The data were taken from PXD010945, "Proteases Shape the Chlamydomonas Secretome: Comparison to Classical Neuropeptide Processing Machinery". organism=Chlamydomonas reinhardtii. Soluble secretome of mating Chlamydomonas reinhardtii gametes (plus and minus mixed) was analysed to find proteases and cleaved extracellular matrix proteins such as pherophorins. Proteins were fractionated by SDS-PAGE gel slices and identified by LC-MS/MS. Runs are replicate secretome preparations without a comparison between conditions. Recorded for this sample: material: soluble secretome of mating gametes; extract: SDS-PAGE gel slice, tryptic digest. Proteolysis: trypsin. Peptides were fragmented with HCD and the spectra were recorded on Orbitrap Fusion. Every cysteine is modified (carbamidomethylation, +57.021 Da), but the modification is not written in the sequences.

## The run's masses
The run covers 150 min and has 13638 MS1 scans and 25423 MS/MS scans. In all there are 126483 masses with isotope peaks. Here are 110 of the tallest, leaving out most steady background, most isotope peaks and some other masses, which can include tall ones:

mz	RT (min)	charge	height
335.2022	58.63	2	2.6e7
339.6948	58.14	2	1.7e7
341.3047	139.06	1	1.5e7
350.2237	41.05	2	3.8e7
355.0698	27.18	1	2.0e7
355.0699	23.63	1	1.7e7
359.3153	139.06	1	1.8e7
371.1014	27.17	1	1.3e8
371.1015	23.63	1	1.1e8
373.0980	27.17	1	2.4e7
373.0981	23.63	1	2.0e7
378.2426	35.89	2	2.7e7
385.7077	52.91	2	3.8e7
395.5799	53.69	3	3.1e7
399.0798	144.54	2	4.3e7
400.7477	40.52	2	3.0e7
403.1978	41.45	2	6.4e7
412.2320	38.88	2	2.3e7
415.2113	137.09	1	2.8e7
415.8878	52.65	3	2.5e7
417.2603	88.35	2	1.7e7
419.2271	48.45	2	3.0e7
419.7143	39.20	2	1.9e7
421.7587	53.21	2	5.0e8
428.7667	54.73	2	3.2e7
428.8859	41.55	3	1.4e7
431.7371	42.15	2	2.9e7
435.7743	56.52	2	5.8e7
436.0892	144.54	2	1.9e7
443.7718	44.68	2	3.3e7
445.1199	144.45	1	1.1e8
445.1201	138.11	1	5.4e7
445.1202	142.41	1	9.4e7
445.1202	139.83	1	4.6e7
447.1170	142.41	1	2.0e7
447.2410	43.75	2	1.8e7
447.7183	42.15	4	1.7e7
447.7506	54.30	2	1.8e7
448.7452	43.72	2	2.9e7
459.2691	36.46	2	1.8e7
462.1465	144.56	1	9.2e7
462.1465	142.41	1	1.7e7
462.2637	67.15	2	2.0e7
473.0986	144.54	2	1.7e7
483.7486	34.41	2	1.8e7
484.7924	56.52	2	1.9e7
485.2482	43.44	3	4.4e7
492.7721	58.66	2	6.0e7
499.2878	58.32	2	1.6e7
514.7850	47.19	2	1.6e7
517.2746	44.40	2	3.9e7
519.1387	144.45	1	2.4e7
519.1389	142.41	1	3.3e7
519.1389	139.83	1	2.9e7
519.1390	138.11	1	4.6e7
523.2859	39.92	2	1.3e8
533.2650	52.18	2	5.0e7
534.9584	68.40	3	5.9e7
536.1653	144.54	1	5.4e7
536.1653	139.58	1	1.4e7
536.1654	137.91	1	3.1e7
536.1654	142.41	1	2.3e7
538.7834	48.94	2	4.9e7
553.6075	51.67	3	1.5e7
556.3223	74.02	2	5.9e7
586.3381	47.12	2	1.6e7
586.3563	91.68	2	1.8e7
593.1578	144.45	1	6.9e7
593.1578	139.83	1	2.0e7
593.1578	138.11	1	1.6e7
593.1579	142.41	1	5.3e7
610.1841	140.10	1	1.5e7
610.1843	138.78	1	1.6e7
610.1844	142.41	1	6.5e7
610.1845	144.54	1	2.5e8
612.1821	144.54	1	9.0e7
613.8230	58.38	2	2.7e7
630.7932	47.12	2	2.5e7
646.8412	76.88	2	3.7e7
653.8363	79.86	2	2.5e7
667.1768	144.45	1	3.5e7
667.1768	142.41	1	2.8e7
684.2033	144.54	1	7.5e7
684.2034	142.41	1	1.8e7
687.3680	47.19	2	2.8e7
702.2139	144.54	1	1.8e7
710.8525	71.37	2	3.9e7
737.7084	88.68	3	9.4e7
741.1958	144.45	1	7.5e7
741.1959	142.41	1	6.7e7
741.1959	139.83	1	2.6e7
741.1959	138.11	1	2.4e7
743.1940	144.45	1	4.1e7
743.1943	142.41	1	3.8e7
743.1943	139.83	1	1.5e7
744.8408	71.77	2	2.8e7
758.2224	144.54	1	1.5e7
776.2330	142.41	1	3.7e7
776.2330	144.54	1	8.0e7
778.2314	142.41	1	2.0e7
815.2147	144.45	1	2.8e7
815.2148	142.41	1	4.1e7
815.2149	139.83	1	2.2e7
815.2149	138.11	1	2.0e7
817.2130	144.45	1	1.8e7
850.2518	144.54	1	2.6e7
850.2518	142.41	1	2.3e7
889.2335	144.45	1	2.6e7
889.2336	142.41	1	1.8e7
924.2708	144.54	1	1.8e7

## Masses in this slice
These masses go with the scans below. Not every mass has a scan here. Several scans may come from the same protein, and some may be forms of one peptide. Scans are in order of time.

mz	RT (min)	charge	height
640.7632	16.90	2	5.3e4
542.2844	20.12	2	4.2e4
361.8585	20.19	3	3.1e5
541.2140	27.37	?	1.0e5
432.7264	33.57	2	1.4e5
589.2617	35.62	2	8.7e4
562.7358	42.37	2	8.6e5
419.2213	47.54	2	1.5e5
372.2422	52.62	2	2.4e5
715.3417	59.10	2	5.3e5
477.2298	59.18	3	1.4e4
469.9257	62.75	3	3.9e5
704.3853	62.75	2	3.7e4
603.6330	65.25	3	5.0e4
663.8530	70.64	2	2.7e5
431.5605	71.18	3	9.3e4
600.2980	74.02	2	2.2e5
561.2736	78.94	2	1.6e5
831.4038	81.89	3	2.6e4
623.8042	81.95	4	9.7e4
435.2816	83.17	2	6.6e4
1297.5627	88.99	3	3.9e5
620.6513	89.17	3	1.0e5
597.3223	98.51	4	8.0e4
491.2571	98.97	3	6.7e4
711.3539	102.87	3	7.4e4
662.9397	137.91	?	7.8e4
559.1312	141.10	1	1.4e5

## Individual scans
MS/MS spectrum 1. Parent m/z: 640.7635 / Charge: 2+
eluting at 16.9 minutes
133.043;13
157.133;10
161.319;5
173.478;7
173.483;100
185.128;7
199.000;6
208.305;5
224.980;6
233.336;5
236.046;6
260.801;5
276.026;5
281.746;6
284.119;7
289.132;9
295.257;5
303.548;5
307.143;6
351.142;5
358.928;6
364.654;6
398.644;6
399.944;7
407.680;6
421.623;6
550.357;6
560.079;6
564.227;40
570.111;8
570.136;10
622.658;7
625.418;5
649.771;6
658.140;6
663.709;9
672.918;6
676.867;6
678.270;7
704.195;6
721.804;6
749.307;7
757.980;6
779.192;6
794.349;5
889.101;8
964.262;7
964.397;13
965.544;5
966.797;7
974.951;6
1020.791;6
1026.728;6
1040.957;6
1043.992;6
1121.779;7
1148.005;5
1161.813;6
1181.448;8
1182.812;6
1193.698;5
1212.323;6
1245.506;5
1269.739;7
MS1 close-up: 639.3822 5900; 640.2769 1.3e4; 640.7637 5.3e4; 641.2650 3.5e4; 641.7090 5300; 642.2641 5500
Fragment annotation: y2+ at 307.14 | y4+ at 564.23 | y5+ at 678.27 | y6+ at 749.31 | y8+ at 964.40 | y10+ at 1181.45 | a3+ at 289.13 | imm C(cam) at 133.04
Proposed peptides: {"VGCSQANPCCK": "confident, 99%"}

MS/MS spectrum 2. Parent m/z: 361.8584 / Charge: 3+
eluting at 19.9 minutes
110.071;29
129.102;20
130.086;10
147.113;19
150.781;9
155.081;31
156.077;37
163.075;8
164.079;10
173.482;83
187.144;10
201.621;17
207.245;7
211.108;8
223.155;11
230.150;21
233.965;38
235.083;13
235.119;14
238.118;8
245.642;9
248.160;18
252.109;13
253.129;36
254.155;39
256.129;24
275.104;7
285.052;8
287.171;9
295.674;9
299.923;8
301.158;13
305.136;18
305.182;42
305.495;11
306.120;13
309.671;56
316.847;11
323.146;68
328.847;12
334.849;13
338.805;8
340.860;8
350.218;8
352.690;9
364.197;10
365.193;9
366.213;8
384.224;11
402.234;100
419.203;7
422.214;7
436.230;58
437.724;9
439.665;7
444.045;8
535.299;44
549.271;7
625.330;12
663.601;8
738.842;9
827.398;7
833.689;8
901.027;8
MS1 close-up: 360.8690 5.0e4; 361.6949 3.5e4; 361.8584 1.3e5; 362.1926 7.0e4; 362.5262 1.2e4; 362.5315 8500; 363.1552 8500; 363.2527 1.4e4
Fragment annotation: y1+ at 147.11 | y2+ at 248.16 | y3+ at 305.18 | y4+ at 402.23 | y4++ at 201.62 | y5+ at 549.27 | b3+ at 323.15 | b4+ at 436.23 | b5+ at 535.30 | y1-H2O+ at 129.10 | y1-NH3+ at 130.09 | y2-H2O+ at 230.15 | y3-H2O+ at 287.17 | y4-H2O+ at 384.22 | b3-H2O+ at 305.14 | b3-NH3+ at 306.12 | b4-NH3+ at 419.20 | internal-PG at 155.08 | internal-PGT-H2O at 238.12 | internal-NH at 252.11 | internal-PGT at 256.13 | internal-HIV at 350.22 | internal-NHI at 365.19 | imm H at 110.07
Proposed peptides: {"ANHIVM[+15.9949]PGTK": "confident, 99%"}

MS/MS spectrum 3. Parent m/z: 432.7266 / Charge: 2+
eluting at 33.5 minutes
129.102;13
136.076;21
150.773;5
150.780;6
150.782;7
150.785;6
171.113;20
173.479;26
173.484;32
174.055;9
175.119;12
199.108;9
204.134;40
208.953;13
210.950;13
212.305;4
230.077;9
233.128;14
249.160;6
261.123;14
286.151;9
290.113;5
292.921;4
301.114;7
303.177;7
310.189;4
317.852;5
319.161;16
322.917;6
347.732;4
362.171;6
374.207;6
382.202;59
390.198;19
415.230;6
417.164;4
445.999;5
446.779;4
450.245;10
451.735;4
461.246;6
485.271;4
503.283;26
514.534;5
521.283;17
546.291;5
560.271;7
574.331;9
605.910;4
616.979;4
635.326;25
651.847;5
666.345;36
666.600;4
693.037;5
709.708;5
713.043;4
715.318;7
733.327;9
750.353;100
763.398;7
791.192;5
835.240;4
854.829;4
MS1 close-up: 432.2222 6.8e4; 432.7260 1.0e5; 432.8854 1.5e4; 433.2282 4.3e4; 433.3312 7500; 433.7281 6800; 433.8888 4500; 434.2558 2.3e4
Fragment annotation: -
Proposed peptides: no peptide assigned

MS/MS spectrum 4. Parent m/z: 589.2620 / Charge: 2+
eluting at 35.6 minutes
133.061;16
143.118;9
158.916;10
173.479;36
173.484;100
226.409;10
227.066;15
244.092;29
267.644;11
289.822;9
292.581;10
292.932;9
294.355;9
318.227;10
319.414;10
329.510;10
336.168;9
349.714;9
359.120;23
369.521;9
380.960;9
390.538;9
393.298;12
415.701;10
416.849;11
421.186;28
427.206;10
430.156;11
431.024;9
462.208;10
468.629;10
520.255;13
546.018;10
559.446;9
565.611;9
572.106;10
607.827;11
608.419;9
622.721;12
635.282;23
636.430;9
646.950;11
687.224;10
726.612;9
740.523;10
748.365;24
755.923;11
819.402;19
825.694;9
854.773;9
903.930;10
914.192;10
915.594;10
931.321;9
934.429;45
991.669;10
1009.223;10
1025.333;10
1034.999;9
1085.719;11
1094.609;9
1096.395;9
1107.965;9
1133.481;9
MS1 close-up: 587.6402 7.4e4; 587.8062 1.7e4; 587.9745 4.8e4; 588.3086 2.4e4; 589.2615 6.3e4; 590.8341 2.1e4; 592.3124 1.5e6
Fragment annotation: y3+ at 421.19 | y4+ at 520.26 | y5+ at 635.28 | y6+ at 748.37 | y7+ at 819.40 | y8+ at 934.43 | b2+ at 244.09 | b3+ at 359.12 | b4+ at 430.16 | b2-NH3+ at 227.07
Proposed peptides: {"DQDAIDVCNK": "confident, 99%"}

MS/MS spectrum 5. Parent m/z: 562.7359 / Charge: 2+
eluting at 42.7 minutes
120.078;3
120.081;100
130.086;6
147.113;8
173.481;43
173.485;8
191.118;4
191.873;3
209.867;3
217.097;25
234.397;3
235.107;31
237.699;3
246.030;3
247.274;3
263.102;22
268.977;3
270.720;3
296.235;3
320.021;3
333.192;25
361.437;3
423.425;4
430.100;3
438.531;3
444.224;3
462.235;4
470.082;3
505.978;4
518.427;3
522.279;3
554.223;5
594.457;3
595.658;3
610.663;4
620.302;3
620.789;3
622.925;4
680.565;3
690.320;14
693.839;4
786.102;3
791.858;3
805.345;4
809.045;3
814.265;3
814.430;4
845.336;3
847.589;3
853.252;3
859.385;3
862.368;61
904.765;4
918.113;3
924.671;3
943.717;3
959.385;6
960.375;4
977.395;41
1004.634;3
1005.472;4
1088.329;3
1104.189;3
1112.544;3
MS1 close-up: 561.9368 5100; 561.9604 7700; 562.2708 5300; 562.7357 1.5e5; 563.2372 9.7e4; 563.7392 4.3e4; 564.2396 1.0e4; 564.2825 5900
Fragment annotation: y1+ at 147.11 | y2+ at 333.19 | y3+ at 462.24 | y5+ at 690.32 | y6+ at 805.35 | y7+ at 862.37 | y8+ at 977.40 | b2+ at 263.10 | y1-NH3+ at 130.09 | y3-H2O+ at 444.22 | y7-NH3+ at 845.34 | y8-H2O+ at 959.39 | y8-NH3+ at 960.38 | a2+ at 235.11 | prec-NH3++ at 554.22 | imm F at 120.08
Proposed peptides: {"FDGDNNEWK": "confident, 99%"}

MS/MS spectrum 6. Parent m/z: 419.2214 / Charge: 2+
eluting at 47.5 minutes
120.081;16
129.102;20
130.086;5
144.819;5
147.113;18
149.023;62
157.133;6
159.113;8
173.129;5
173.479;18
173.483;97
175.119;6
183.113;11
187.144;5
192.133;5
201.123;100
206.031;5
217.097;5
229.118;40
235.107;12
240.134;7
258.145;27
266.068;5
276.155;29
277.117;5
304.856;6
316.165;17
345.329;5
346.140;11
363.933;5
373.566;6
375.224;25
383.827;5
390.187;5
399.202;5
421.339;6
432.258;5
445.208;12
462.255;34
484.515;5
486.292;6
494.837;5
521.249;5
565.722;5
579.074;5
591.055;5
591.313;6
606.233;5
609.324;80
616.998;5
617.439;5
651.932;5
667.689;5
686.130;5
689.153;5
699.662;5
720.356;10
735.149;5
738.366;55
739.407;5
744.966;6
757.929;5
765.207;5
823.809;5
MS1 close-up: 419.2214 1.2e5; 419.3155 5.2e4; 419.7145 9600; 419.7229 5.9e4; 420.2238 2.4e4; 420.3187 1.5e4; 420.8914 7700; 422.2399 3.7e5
Fragment annotation: y1+ at 147.11 | y2+ at 276.16 | y3+ at 375.22 | y4+ at 462.26 | y5+ at 609.32 | y6+ at 738.37 | b2+ at 229.12 | y1-H2O+ at 129.10 | y1-NH3+ at 130.09 | y2-H2O+ at 258.15 | y5-H2O+ at 591.31 | y6-H2O+ at 720.36 | b4-H2O+ at 445.21 | a2+ at 201.12 | internal-FS-H2O at 217.10 | internal-FS at 235.11 | internal-EF at 277.12 | imm F at 120.08
Proposed peptides: {"VEFSVEK": "confident, 99%"}

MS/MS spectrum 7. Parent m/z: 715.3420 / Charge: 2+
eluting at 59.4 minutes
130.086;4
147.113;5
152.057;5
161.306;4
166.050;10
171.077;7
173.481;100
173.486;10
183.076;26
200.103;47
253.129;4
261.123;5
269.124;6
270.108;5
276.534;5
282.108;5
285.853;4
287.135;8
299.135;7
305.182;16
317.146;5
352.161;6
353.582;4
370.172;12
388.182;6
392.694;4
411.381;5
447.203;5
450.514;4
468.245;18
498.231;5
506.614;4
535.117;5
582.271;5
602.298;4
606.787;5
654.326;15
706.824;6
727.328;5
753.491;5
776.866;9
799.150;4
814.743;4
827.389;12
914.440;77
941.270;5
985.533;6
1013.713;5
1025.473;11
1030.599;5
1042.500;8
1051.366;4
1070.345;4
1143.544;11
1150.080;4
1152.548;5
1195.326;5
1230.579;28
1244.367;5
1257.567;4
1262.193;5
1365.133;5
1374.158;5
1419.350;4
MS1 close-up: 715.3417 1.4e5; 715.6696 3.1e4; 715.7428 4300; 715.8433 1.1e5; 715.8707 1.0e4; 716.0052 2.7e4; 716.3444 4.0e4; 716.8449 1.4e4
Fragment annotation: y1+ at 147.11 | y3+ at 305.18 | y4+ at 468.25 | y5+ at 654.33 | y7+ at 914.44 | y8+ at 1042.50 | y9+ at 1143.54 | y10+ at 1230.58 | b2+ at 200.10 | b3+ at 287.14 | b4+ at 388.18 | y1-NH3+ at 130.09 | y8-NH3+ at 1025.47 | y10-H2O++ at 606.79 | b2-NH3+ at 183.08 | b3-H2O+ at 269.12 | b3-NH3+ at 270.11 | b4-H2O+ at 370.17 | b5-H2O+ at 498.23 | prec-NH3++ at 706.82 | internal-PY at 261.12 | internal-QST-H2O at 299.14 | internal-QST at 317.15 | internal-PYW at 447.20
Proposed peptides: {"AQSTQPYWYSAK": "confident, 99%"}

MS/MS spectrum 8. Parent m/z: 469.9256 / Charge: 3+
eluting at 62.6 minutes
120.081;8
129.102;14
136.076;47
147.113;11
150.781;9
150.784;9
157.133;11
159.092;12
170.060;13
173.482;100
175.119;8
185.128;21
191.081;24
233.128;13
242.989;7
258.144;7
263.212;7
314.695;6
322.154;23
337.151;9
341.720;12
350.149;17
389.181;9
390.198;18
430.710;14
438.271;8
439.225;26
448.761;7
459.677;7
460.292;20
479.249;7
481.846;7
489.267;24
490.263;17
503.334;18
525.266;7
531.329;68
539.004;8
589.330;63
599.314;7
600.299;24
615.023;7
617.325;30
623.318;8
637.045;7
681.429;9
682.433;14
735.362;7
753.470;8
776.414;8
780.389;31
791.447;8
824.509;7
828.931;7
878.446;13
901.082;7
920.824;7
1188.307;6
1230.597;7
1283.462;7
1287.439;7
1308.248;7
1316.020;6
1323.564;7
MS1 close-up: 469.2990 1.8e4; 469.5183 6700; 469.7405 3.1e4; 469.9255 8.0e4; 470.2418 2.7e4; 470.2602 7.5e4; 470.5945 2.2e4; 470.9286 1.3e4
Fragment annotation: y1+ at 147.11 | y3+ at 390.20 | y4+ at 489.27 | y5+ at 617.33 | y6+ at 780.39 | y7++ at 439.23 | b4+ at 460.29 | b5+ at 531.33 | b6++ at 314.70 | b7+ at 791.45 | y1-H2O+ at 129.10 | y2-H2O+ at 258.14 | y5-H2O+ at 599.31 | y5-NH3+ at 600.30 | y7-NH3++ at 430.71 | a5+ at 503.33 | internal-PYQ at 389.18 | imm F at 120.08 | imm Y at 136.08
Proposed peptides: {"KIAFAPYQVNEK": "confident, 99%"}

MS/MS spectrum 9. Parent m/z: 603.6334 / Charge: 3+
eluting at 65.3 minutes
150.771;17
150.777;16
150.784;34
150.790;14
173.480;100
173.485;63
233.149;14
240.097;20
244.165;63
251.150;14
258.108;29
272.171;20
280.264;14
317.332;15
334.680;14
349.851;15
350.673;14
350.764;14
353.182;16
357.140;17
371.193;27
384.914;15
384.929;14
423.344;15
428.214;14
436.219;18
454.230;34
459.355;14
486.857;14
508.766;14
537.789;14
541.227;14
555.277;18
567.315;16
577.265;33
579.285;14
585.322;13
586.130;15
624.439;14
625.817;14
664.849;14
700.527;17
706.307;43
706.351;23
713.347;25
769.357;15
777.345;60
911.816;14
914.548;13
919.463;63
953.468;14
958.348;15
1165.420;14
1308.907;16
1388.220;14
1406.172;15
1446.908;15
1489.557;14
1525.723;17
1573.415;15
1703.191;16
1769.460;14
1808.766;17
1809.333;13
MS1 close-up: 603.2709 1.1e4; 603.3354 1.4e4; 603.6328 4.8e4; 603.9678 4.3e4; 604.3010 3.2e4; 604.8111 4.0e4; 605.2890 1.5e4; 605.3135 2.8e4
Fragment annotation: y2+ at 244.17 | y5+ at 577.27 | y6+ at 706.31 | y7+ at 777.35 | b2+ at 251.15 | b7+ at 706.35 | b9+ at 919.46 | y7-CH4SO+ at 713.35 | internal-PDGS at 357.14 | internal-NLAE at 428.21 | internal-PDGSVV at 555.28
Proposed peptides: {"IHPDGSVVNLAEAM[+15.9949]DPK": "probable, 90%"}

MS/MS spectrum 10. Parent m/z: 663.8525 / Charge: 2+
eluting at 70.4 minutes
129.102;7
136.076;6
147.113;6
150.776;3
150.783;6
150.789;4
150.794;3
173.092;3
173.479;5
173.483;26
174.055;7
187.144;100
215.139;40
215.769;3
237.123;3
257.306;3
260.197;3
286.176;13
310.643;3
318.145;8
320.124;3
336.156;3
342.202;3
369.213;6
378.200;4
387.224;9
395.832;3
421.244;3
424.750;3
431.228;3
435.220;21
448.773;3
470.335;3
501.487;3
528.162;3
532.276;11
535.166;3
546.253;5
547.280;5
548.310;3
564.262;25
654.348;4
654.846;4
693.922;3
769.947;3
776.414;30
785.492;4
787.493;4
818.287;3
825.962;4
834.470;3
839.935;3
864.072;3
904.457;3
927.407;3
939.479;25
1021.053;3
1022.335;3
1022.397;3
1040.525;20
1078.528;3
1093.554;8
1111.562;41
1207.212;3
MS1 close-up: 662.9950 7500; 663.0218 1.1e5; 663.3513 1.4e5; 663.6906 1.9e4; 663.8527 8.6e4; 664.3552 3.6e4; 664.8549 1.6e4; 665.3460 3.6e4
Fragment annotation: -
Proposed peptides: unidentified

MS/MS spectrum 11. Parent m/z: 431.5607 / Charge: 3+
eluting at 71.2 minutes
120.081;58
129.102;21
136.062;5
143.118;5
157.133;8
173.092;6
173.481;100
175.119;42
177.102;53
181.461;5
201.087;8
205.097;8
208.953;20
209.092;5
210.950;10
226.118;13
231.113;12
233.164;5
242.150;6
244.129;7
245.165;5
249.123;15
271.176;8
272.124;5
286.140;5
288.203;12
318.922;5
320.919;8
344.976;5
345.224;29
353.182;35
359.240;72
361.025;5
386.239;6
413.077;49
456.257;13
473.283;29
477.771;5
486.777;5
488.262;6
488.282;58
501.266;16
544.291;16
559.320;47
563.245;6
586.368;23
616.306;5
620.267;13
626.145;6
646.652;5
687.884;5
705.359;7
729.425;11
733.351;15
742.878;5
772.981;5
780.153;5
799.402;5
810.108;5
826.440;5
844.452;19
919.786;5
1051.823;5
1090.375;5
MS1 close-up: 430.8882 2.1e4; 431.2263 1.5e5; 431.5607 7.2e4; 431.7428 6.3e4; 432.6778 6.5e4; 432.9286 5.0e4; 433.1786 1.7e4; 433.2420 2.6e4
Fragment annotation: -
Proposed peptides: no peptide assigned
Seems to contain ions of: GFDKDGLAEALR, charge 3, m/z 431.23; its peaks: y1+ at 175.12 | b2+ at 205.10 | y2+ at 288.20 | y3+ at 359.24 | y4+ at 488.28 | y5+ at 559.32 | b5+ at 563.25 | b6+ at 620.27 | y7+ at 729.43 | b7+ at 733.35 | y8+ at 844.45

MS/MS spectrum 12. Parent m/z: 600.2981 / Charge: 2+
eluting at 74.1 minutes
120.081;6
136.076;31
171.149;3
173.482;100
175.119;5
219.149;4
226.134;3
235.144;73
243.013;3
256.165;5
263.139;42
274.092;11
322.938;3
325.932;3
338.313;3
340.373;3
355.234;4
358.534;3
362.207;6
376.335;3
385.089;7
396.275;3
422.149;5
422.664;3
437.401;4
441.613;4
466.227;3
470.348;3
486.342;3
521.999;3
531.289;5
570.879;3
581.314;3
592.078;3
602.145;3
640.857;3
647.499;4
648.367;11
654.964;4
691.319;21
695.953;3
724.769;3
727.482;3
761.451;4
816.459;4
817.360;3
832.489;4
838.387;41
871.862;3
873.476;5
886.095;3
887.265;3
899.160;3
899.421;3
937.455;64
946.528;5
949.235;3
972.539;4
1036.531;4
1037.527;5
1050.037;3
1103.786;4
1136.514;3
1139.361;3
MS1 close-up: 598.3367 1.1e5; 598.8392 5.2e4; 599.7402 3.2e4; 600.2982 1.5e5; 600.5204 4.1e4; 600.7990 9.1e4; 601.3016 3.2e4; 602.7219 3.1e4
Fragment annotation: y1+ at 175.12 | y4+ at 531.29 | y5+ at 691.32 | y6+ at 838.39 | y7+ at 937.46 | y8+ at 1036.53 | b2+ at 263.14 | b3+ at 362.21 | a2+ at 235.14 | internal-FCN at 422.15 | imm F at 120.08 | imm Y at 136.08
Proposed peptides: {"YVVFCNIER": "confident, 99%"}

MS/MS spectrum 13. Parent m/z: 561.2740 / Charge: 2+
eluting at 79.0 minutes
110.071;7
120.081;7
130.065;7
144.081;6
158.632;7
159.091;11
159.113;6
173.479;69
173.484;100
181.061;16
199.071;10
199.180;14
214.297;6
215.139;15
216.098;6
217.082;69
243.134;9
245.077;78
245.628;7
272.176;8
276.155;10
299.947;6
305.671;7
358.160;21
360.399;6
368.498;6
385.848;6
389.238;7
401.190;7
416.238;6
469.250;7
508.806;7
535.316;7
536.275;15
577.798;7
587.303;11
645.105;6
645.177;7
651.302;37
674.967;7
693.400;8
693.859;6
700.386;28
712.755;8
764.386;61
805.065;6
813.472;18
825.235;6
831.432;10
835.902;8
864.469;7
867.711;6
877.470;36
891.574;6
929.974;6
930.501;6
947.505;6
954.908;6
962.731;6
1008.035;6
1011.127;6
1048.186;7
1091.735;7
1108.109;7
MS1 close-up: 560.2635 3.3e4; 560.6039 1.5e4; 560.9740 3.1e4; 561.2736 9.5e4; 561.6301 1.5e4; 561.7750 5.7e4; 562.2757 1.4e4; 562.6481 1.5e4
Fragment annotation: y2+ at 276.16 | y3+ at 389.24 | y4+ at 536.28 | y5+ at 651.30 | y6+ at 764.39 | y7+ at 877.47 | b2+ at 245.08 | b3+ at 358.16 | y5-CH4SO+ at 587.30 | y6-CH4SO+ at 700.39 | y7-CH4SO+ at 813.47 | a2+ at 217.08
Proposed peptides: {"DELLDM[+15.9949]LEK": "confident, 99%"}

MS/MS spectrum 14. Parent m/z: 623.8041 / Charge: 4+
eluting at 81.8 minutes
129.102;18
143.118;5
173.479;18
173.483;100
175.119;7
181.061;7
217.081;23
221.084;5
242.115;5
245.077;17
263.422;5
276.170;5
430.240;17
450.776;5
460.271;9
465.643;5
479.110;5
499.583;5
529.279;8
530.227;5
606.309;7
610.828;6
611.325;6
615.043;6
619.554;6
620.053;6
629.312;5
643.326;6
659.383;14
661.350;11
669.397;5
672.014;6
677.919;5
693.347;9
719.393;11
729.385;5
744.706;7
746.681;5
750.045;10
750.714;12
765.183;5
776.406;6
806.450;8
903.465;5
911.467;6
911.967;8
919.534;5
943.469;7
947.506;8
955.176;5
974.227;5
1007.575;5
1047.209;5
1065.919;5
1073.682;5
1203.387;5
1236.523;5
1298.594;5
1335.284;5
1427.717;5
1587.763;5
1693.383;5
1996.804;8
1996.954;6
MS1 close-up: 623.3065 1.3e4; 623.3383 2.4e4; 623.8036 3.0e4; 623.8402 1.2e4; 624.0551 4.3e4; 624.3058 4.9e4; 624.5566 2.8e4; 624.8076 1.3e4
Fragment annotation: y1+ at 175.12 | y4+ at 430.24 | y6+ at 659.38 | y7+ at 806.45 | y8+ at 919.53 | y8++ at 460.27 | y12++ at 693.35 | y17++ at 943.47 | y17+++ at 629.31 | y18+++ at 672.01 | y20+++ at 750.05 | b2+ at 245.08 | y12-CH4SO++ at 661.35 | y17-CH4SO++ at 911.47 | a2+ at 217.08 | y17-CH4SO++ 13C at 911.97
Proposed peptides: {"DESFKPFAGQTM[+15.9949]AM[+15.9949]IFTKPSAR": "probable, 90%"}

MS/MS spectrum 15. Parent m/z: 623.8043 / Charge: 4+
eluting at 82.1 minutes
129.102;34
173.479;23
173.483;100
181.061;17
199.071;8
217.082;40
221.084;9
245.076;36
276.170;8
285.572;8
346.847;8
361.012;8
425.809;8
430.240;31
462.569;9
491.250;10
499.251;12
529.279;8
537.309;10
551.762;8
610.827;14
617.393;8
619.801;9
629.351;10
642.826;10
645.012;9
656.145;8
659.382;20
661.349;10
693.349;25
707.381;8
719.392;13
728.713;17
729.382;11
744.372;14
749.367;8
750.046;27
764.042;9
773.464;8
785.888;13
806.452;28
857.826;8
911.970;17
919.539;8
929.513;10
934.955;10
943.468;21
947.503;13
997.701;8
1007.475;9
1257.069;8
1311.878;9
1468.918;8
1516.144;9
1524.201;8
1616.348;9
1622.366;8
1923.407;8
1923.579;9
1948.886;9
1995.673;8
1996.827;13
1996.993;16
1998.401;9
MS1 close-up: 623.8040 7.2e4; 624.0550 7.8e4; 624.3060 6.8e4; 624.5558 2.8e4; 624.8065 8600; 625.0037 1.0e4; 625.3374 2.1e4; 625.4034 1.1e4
The same precursor as scan 14 and at about the same time. Recurring here: scan 14's b2+, y4+, y6+, y7+, y8+, y12++, y17++ and y20+++.
Fragment annotation: y4+ at 430.24 | y6+ at 659.38 | y7+ at 806.45 | y8+ at 919.54 | y11++ at 642.83 | y12++ at 693.35 | y12+++ at 462.57 | y14++ at 785.89 | y17++ at 943.47 | y20+++ at 750.05 | b2+ at 245.08 | y11-CH4SO++ at 610.83 | y12-CH4SO++ at 661.35 | y17-NH3++ at 934.96 | y18-NH3+ at 1996.99 | a2+ at 217.08
Proposed peptides: {"DESFKPFAGQTM[+15.9949]AM[+15.9949]IFTKPSAR": "probable, 90%"}

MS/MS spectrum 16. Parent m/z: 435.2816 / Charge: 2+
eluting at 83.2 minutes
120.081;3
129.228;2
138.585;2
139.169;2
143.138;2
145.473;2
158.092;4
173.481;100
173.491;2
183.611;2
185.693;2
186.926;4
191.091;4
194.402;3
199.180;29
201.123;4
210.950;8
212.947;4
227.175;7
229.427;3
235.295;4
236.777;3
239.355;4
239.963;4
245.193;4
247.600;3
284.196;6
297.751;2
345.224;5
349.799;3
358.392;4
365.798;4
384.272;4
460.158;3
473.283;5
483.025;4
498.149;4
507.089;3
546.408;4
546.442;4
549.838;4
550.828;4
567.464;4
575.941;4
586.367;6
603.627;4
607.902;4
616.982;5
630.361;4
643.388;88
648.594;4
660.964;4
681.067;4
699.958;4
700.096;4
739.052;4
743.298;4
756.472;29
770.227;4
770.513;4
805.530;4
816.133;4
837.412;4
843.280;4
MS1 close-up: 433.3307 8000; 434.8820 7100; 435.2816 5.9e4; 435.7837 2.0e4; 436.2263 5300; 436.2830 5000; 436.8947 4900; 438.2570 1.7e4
Fragment annotation: y3+ at 345.22 | y4+ at 473.28 | y5+ at 586.37 | y6+ at 643.39 | y7+ at 756.47 | b2+ at 227.18 | b3+ at 284.20 | y1-NH3+ at 158.09 | a2+ at 199.18
Proposed peptides: {"ILGLQGLR": "probable, 85%", "something else": "unlikely, 15%"}

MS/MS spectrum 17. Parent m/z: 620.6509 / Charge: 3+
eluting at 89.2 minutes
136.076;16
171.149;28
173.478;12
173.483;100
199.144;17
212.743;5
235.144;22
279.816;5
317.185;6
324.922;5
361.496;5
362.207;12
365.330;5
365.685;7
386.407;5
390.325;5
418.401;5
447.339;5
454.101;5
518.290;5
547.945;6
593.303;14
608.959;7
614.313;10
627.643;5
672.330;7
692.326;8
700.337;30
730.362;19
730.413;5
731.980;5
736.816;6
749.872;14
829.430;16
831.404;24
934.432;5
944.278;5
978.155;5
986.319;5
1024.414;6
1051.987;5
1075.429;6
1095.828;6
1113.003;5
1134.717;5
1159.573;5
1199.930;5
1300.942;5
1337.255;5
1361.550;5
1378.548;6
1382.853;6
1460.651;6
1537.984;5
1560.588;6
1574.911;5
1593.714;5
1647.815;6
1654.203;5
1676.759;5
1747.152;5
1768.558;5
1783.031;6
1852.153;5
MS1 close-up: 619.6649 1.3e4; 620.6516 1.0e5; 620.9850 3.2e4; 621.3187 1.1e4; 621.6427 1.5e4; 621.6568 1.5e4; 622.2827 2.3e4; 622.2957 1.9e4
Fragment annotation: y4+ at 593.30 | y5+ at 730.36 | y5++ at 365.69 | y6+ at 829.43 | y10++ at 614.31 | y12++ at 700.34 | y13++ at 749.87 | y14++ at 831.40 | b2+ at 199.14 | b3+ at 362.21 | b7-H2O+ at 672.33 | a2+ at 171.15 | imm Y at 136.08
Proposed peptides: {"VVYVGDGNNIVHSW[+31.9898]LR": "probable, 85%", "something else": "unlikely, 15%"}

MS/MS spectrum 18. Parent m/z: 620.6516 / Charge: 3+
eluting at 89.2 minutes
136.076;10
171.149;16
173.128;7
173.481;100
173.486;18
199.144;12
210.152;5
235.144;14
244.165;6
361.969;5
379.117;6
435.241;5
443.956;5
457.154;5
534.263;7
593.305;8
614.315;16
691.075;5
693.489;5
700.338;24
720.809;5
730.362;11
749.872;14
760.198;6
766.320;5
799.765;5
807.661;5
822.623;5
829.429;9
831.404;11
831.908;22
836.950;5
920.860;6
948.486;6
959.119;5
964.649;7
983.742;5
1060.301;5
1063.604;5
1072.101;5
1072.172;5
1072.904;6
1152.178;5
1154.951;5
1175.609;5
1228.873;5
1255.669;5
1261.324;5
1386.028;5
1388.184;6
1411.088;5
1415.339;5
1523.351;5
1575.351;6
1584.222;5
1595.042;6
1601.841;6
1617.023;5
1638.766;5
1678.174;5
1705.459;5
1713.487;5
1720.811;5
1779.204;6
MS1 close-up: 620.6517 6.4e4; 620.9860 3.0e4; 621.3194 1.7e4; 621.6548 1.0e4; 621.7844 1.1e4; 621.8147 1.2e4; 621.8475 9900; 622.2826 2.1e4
Fragment annotation: y4+ at 593.31 | y5+ at 730.36 | y6+ at 829.43 | y10++ at 614.32 | y12++ at 700.34 | y13++ at 749.87 | y14++ at 831.40 | b2+ at 199.14 | a2+ at 171.15 | imm Y at 136.08
Proposed peptides: {"VVYVGDGNNIVHSW[+31.9898]LR": "unlikely, 35%", "something else": "likely, 65%"}

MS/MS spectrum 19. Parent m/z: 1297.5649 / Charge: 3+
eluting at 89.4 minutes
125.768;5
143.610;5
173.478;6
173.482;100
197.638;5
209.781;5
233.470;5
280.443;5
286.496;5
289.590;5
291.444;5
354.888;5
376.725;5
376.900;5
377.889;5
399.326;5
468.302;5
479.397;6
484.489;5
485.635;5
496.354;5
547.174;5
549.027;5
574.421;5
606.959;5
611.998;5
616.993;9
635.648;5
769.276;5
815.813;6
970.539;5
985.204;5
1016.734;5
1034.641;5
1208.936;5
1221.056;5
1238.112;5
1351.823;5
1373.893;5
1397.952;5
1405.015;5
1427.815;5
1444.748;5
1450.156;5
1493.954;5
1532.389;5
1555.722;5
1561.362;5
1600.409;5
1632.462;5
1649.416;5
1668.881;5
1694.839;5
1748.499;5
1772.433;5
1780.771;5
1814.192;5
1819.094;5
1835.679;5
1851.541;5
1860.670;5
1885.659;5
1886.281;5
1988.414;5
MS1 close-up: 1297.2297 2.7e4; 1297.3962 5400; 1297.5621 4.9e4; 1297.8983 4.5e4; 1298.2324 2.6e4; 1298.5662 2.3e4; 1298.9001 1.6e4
Fragment annotation: -
Proposed peptides: not identified

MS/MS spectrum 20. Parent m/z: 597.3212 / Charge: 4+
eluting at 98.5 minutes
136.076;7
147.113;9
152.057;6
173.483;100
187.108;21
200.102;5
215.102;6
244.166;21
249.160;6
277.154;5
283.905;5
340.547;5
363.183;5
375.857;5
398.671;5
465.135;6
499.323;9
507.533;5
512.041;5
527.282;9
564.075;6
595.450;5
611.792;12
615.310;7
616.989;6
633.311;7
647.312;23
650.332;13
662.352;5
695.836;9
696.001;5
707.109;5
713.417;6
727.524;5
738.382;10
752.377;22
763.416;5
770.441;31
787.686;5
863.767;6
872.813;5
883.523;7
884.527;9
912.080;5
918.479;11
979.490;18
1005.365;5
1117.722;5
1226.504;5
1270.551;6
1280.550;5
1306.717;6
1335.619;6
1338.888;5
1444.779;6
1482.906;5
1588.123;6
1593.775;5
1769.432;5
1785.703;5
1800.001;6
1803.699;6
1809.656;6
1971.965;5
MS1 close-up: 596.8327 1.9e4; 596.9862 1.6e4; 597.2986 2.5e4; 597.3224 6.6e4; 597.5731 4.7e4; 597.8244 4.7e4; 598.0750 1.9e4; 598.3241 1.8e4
Fragment annotation: y1+ at 147.11 | y2+ at 244.17 | y5+ at 499.32 | y7+ at 713.42 | y8+ at 770.44 | y9+ at 883.52 | b5+ at 662.35 | b10++ at 611.79 | b11++ at 647.31 | b12++ at 695.84 | b13++ at 752.38 | y18-H2O++ at 918.48
Proposed peptides: {"KKFEEAM[+15.9949]DINAPLLGDVAALPK": "probable, 90%"}

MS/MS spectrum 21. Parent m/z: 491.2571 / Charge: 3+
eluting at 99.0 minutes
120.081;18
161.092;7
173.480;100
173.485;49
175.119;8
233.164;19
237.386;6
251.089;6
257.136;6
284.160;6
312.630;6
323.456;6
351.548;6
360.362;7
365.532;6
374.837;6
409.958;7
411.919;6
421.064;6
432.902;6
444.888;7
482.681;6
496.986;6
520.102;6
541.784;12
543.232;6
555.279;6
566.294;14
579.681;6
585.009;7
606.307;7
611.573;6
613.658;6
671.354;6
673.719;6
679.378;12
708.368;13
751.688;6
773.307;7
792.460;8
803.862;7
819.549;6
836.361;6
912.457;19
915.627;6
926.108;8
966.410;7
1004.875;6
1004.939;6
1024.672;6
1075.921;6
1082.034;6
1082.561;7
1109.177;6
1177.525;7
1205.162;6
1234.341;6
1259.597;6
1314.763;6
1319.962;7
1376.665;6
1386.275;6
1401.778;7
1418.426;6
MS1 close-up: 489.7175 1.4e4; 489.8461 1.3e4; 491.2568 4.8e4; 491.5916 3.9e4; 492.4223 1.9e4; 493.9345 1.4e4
Fragment annotation: y1+ at 175.12 | y5+ at 708.37 | y7+ at 912.46 | y9+ at 1082.56 | y9++ at 541.78 | y10++ at 606.31 | a2+ at 233.16 | imm F at 120.08
Proposed peptides: {"LFEGLGFEEFKR": "probable, 90%"}

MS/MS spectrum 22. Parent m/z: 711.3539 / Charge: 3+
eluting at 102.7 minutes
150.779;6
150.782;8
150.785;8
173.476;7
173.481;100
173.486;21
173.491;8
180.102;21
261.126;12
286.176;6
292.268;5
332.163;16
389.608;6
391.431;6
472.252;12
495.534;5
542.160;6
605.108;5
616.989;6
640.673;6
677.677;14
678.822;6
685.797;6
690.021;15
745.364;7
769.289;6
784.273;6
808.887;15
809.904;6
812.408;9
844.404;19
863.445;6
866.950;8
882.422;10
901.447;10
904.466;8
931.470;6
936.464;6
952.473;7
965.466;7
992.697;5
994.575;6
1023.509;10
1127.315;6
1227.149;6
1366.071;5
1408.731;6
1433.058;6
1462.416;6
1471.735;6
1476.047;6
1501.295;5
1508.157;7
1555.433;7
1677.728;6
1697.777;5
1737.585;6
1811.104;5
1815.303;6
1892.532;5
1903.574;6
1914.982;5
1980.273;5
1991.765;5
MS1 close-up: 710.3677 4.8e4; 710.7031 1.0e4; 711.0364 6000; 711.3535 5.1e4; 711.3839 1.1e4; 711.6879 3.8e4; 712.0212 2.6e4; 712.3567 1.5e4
Fragment annotation: y4+ at 472.25 | y6+ at 745.36 | y7+ at 882.42 | y14++ at 808.89 | y15++ at 844.40 | y17++ at 936.46 | b2+ at 261.13 | b3+ at 332.16 | y8-CH4SO+ at 965.47 | y15-CH4SO++ at 812.41 | y17-CH4SO++ at 904.47 | prec-CH4SO+++ at 690.02
Proposed peptides: {"LM[+15.9949]ALAGAQALFM[+15.9949]HCLPAER": "probable, 90%"}

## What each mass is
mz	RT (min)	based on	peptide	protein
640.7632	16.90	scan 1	VGCSQANPCCK	Pherophorin domain-containing protein (A0A2K3DFJ2)
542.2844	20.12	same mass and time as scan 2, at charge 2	ANHIVM[+15.9949]PGTK	RanBD1 domain-containing protein (A0A2K3DD98)
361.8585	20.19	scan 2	ANHIVM[+15.9949]PGTK	RanBD1 domain-containing protein (A0A2K3DD98)
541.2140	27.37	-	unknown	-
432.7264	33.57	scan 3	unknown	-
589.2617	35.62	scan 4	DQDAIDVCNK	MGS-like domain-containing protein (A0A2K3D597)
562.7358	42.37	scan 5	FDGDNNEWK	RanBD1 domain-containing protein (A0A2K3DD98)
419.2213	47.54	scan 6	VEFSVEK	Pherophorin domain-containing protein (A0A2K3DFJ2)
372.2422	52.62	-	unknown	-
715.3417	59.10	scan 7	AQSTQPYWYSAK	ornithine carbamoyltransferase (A8ILJ9)
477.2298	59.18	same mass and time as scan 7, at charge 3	AQSTQPYWYSAK	ornithine carbamoyltransferase (A8ILJ9)
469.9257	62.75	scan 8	KIAFAPYQVNEK	ornithine carbamoyltransferase (A8ILJ9)
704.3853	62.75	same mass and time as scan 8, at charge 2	KIAFAPYQVNEK	ornithine carbamoyltransferase (A8ILJ9)
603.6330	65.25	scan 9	IHPDGSVVNLAEAM[+15.9949]DPK	Sulfatase N-terminal domain-containing protein (A0A2K3DUM3)
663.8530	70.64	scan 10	unknown	-
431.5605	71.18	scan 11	unknown	-
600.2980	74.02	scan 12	YVVFCNIER	Sulfatase N-terminal domain-containing protein (A0A2K3DUM3)
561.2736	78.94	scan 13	DELLDM[+15.9949]LEK	ornithine carbamoyltransferase (A8ILJ9)
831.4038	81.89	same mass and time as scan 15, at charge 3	DESFKPFAGQTM[+15.9949]AM[+15.9949]IFTKPSAR	ornithine carbamoyltransferase (A8ILJ9)
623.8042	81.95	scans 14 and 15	DESFKPFAGQTM[+15.9949]AM[+15.9949]IFTKPSAR	ornithine carbamoyltransferase (A8ILJ9)
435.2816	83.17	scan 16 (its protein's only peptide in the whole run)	ILGLQGLR	Protein phosphatase 1 regulatory subunit 7 (A8JDZ2) (rests on one peptide)
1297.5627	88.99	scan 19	unknown	-
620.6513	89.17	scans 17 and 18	VVYVGDGNNIVHSW[+31.9898]LR	ornithine carbamoyltransferase (A8ILJ9)
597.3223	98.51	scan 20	KKFEEAM[+15.9949]DINAPLLGDVAALPK	RanBD1 domain-containing protein (A0A2K3DD98)
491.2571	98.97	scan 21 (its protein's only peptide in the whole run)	LFEGLGFEEFKR	N-acetyltransferase domain-containing protein (A0A2K3DXZ1) (rests on one peptide)
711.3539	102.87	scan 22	LM[+15.9949]ALAGAQALFM[+15.9949]HCLPAER	ornithine carbamoyltransferase (A8ILJ9)
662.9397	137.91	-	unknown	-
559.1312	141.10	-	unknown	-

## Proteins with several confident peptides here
- Scans 1 and 6: 2 peptides of Pherophorin domain-containing protein (CHLRE_09g409901v5, A0A2K3DFJ2). These scans cover residues 101-111 and 120-126 of its 313 residues.
- Scans 2, 5 and 20: 3 peptides of RanBD1 domain-containing protein (CHLRE_09g394450v5, A0A2K3DD98). These scans cover residues 103-111, 143-152 and 195-216 of its 246 residues.
- Scans 7, 8, 13, 14, 15, 17 and 22: 6 peptides of ornithine carbamoyltransferase (CHLRE_12g489700v5, A8ILJ9). These scans cover residues 39-50, 70-78, 90-111, 210-225 and 293-323 of its 364 residues. Scan 18 may belong here too.
- Scans 9 and 12: 2 peptides of Sulfatase N-terminal domain-containing protein (CHLRE_04g226050v5, A0A2K3DUM3). These scans cover residues 573-581 and 643-659 of its 734 residues.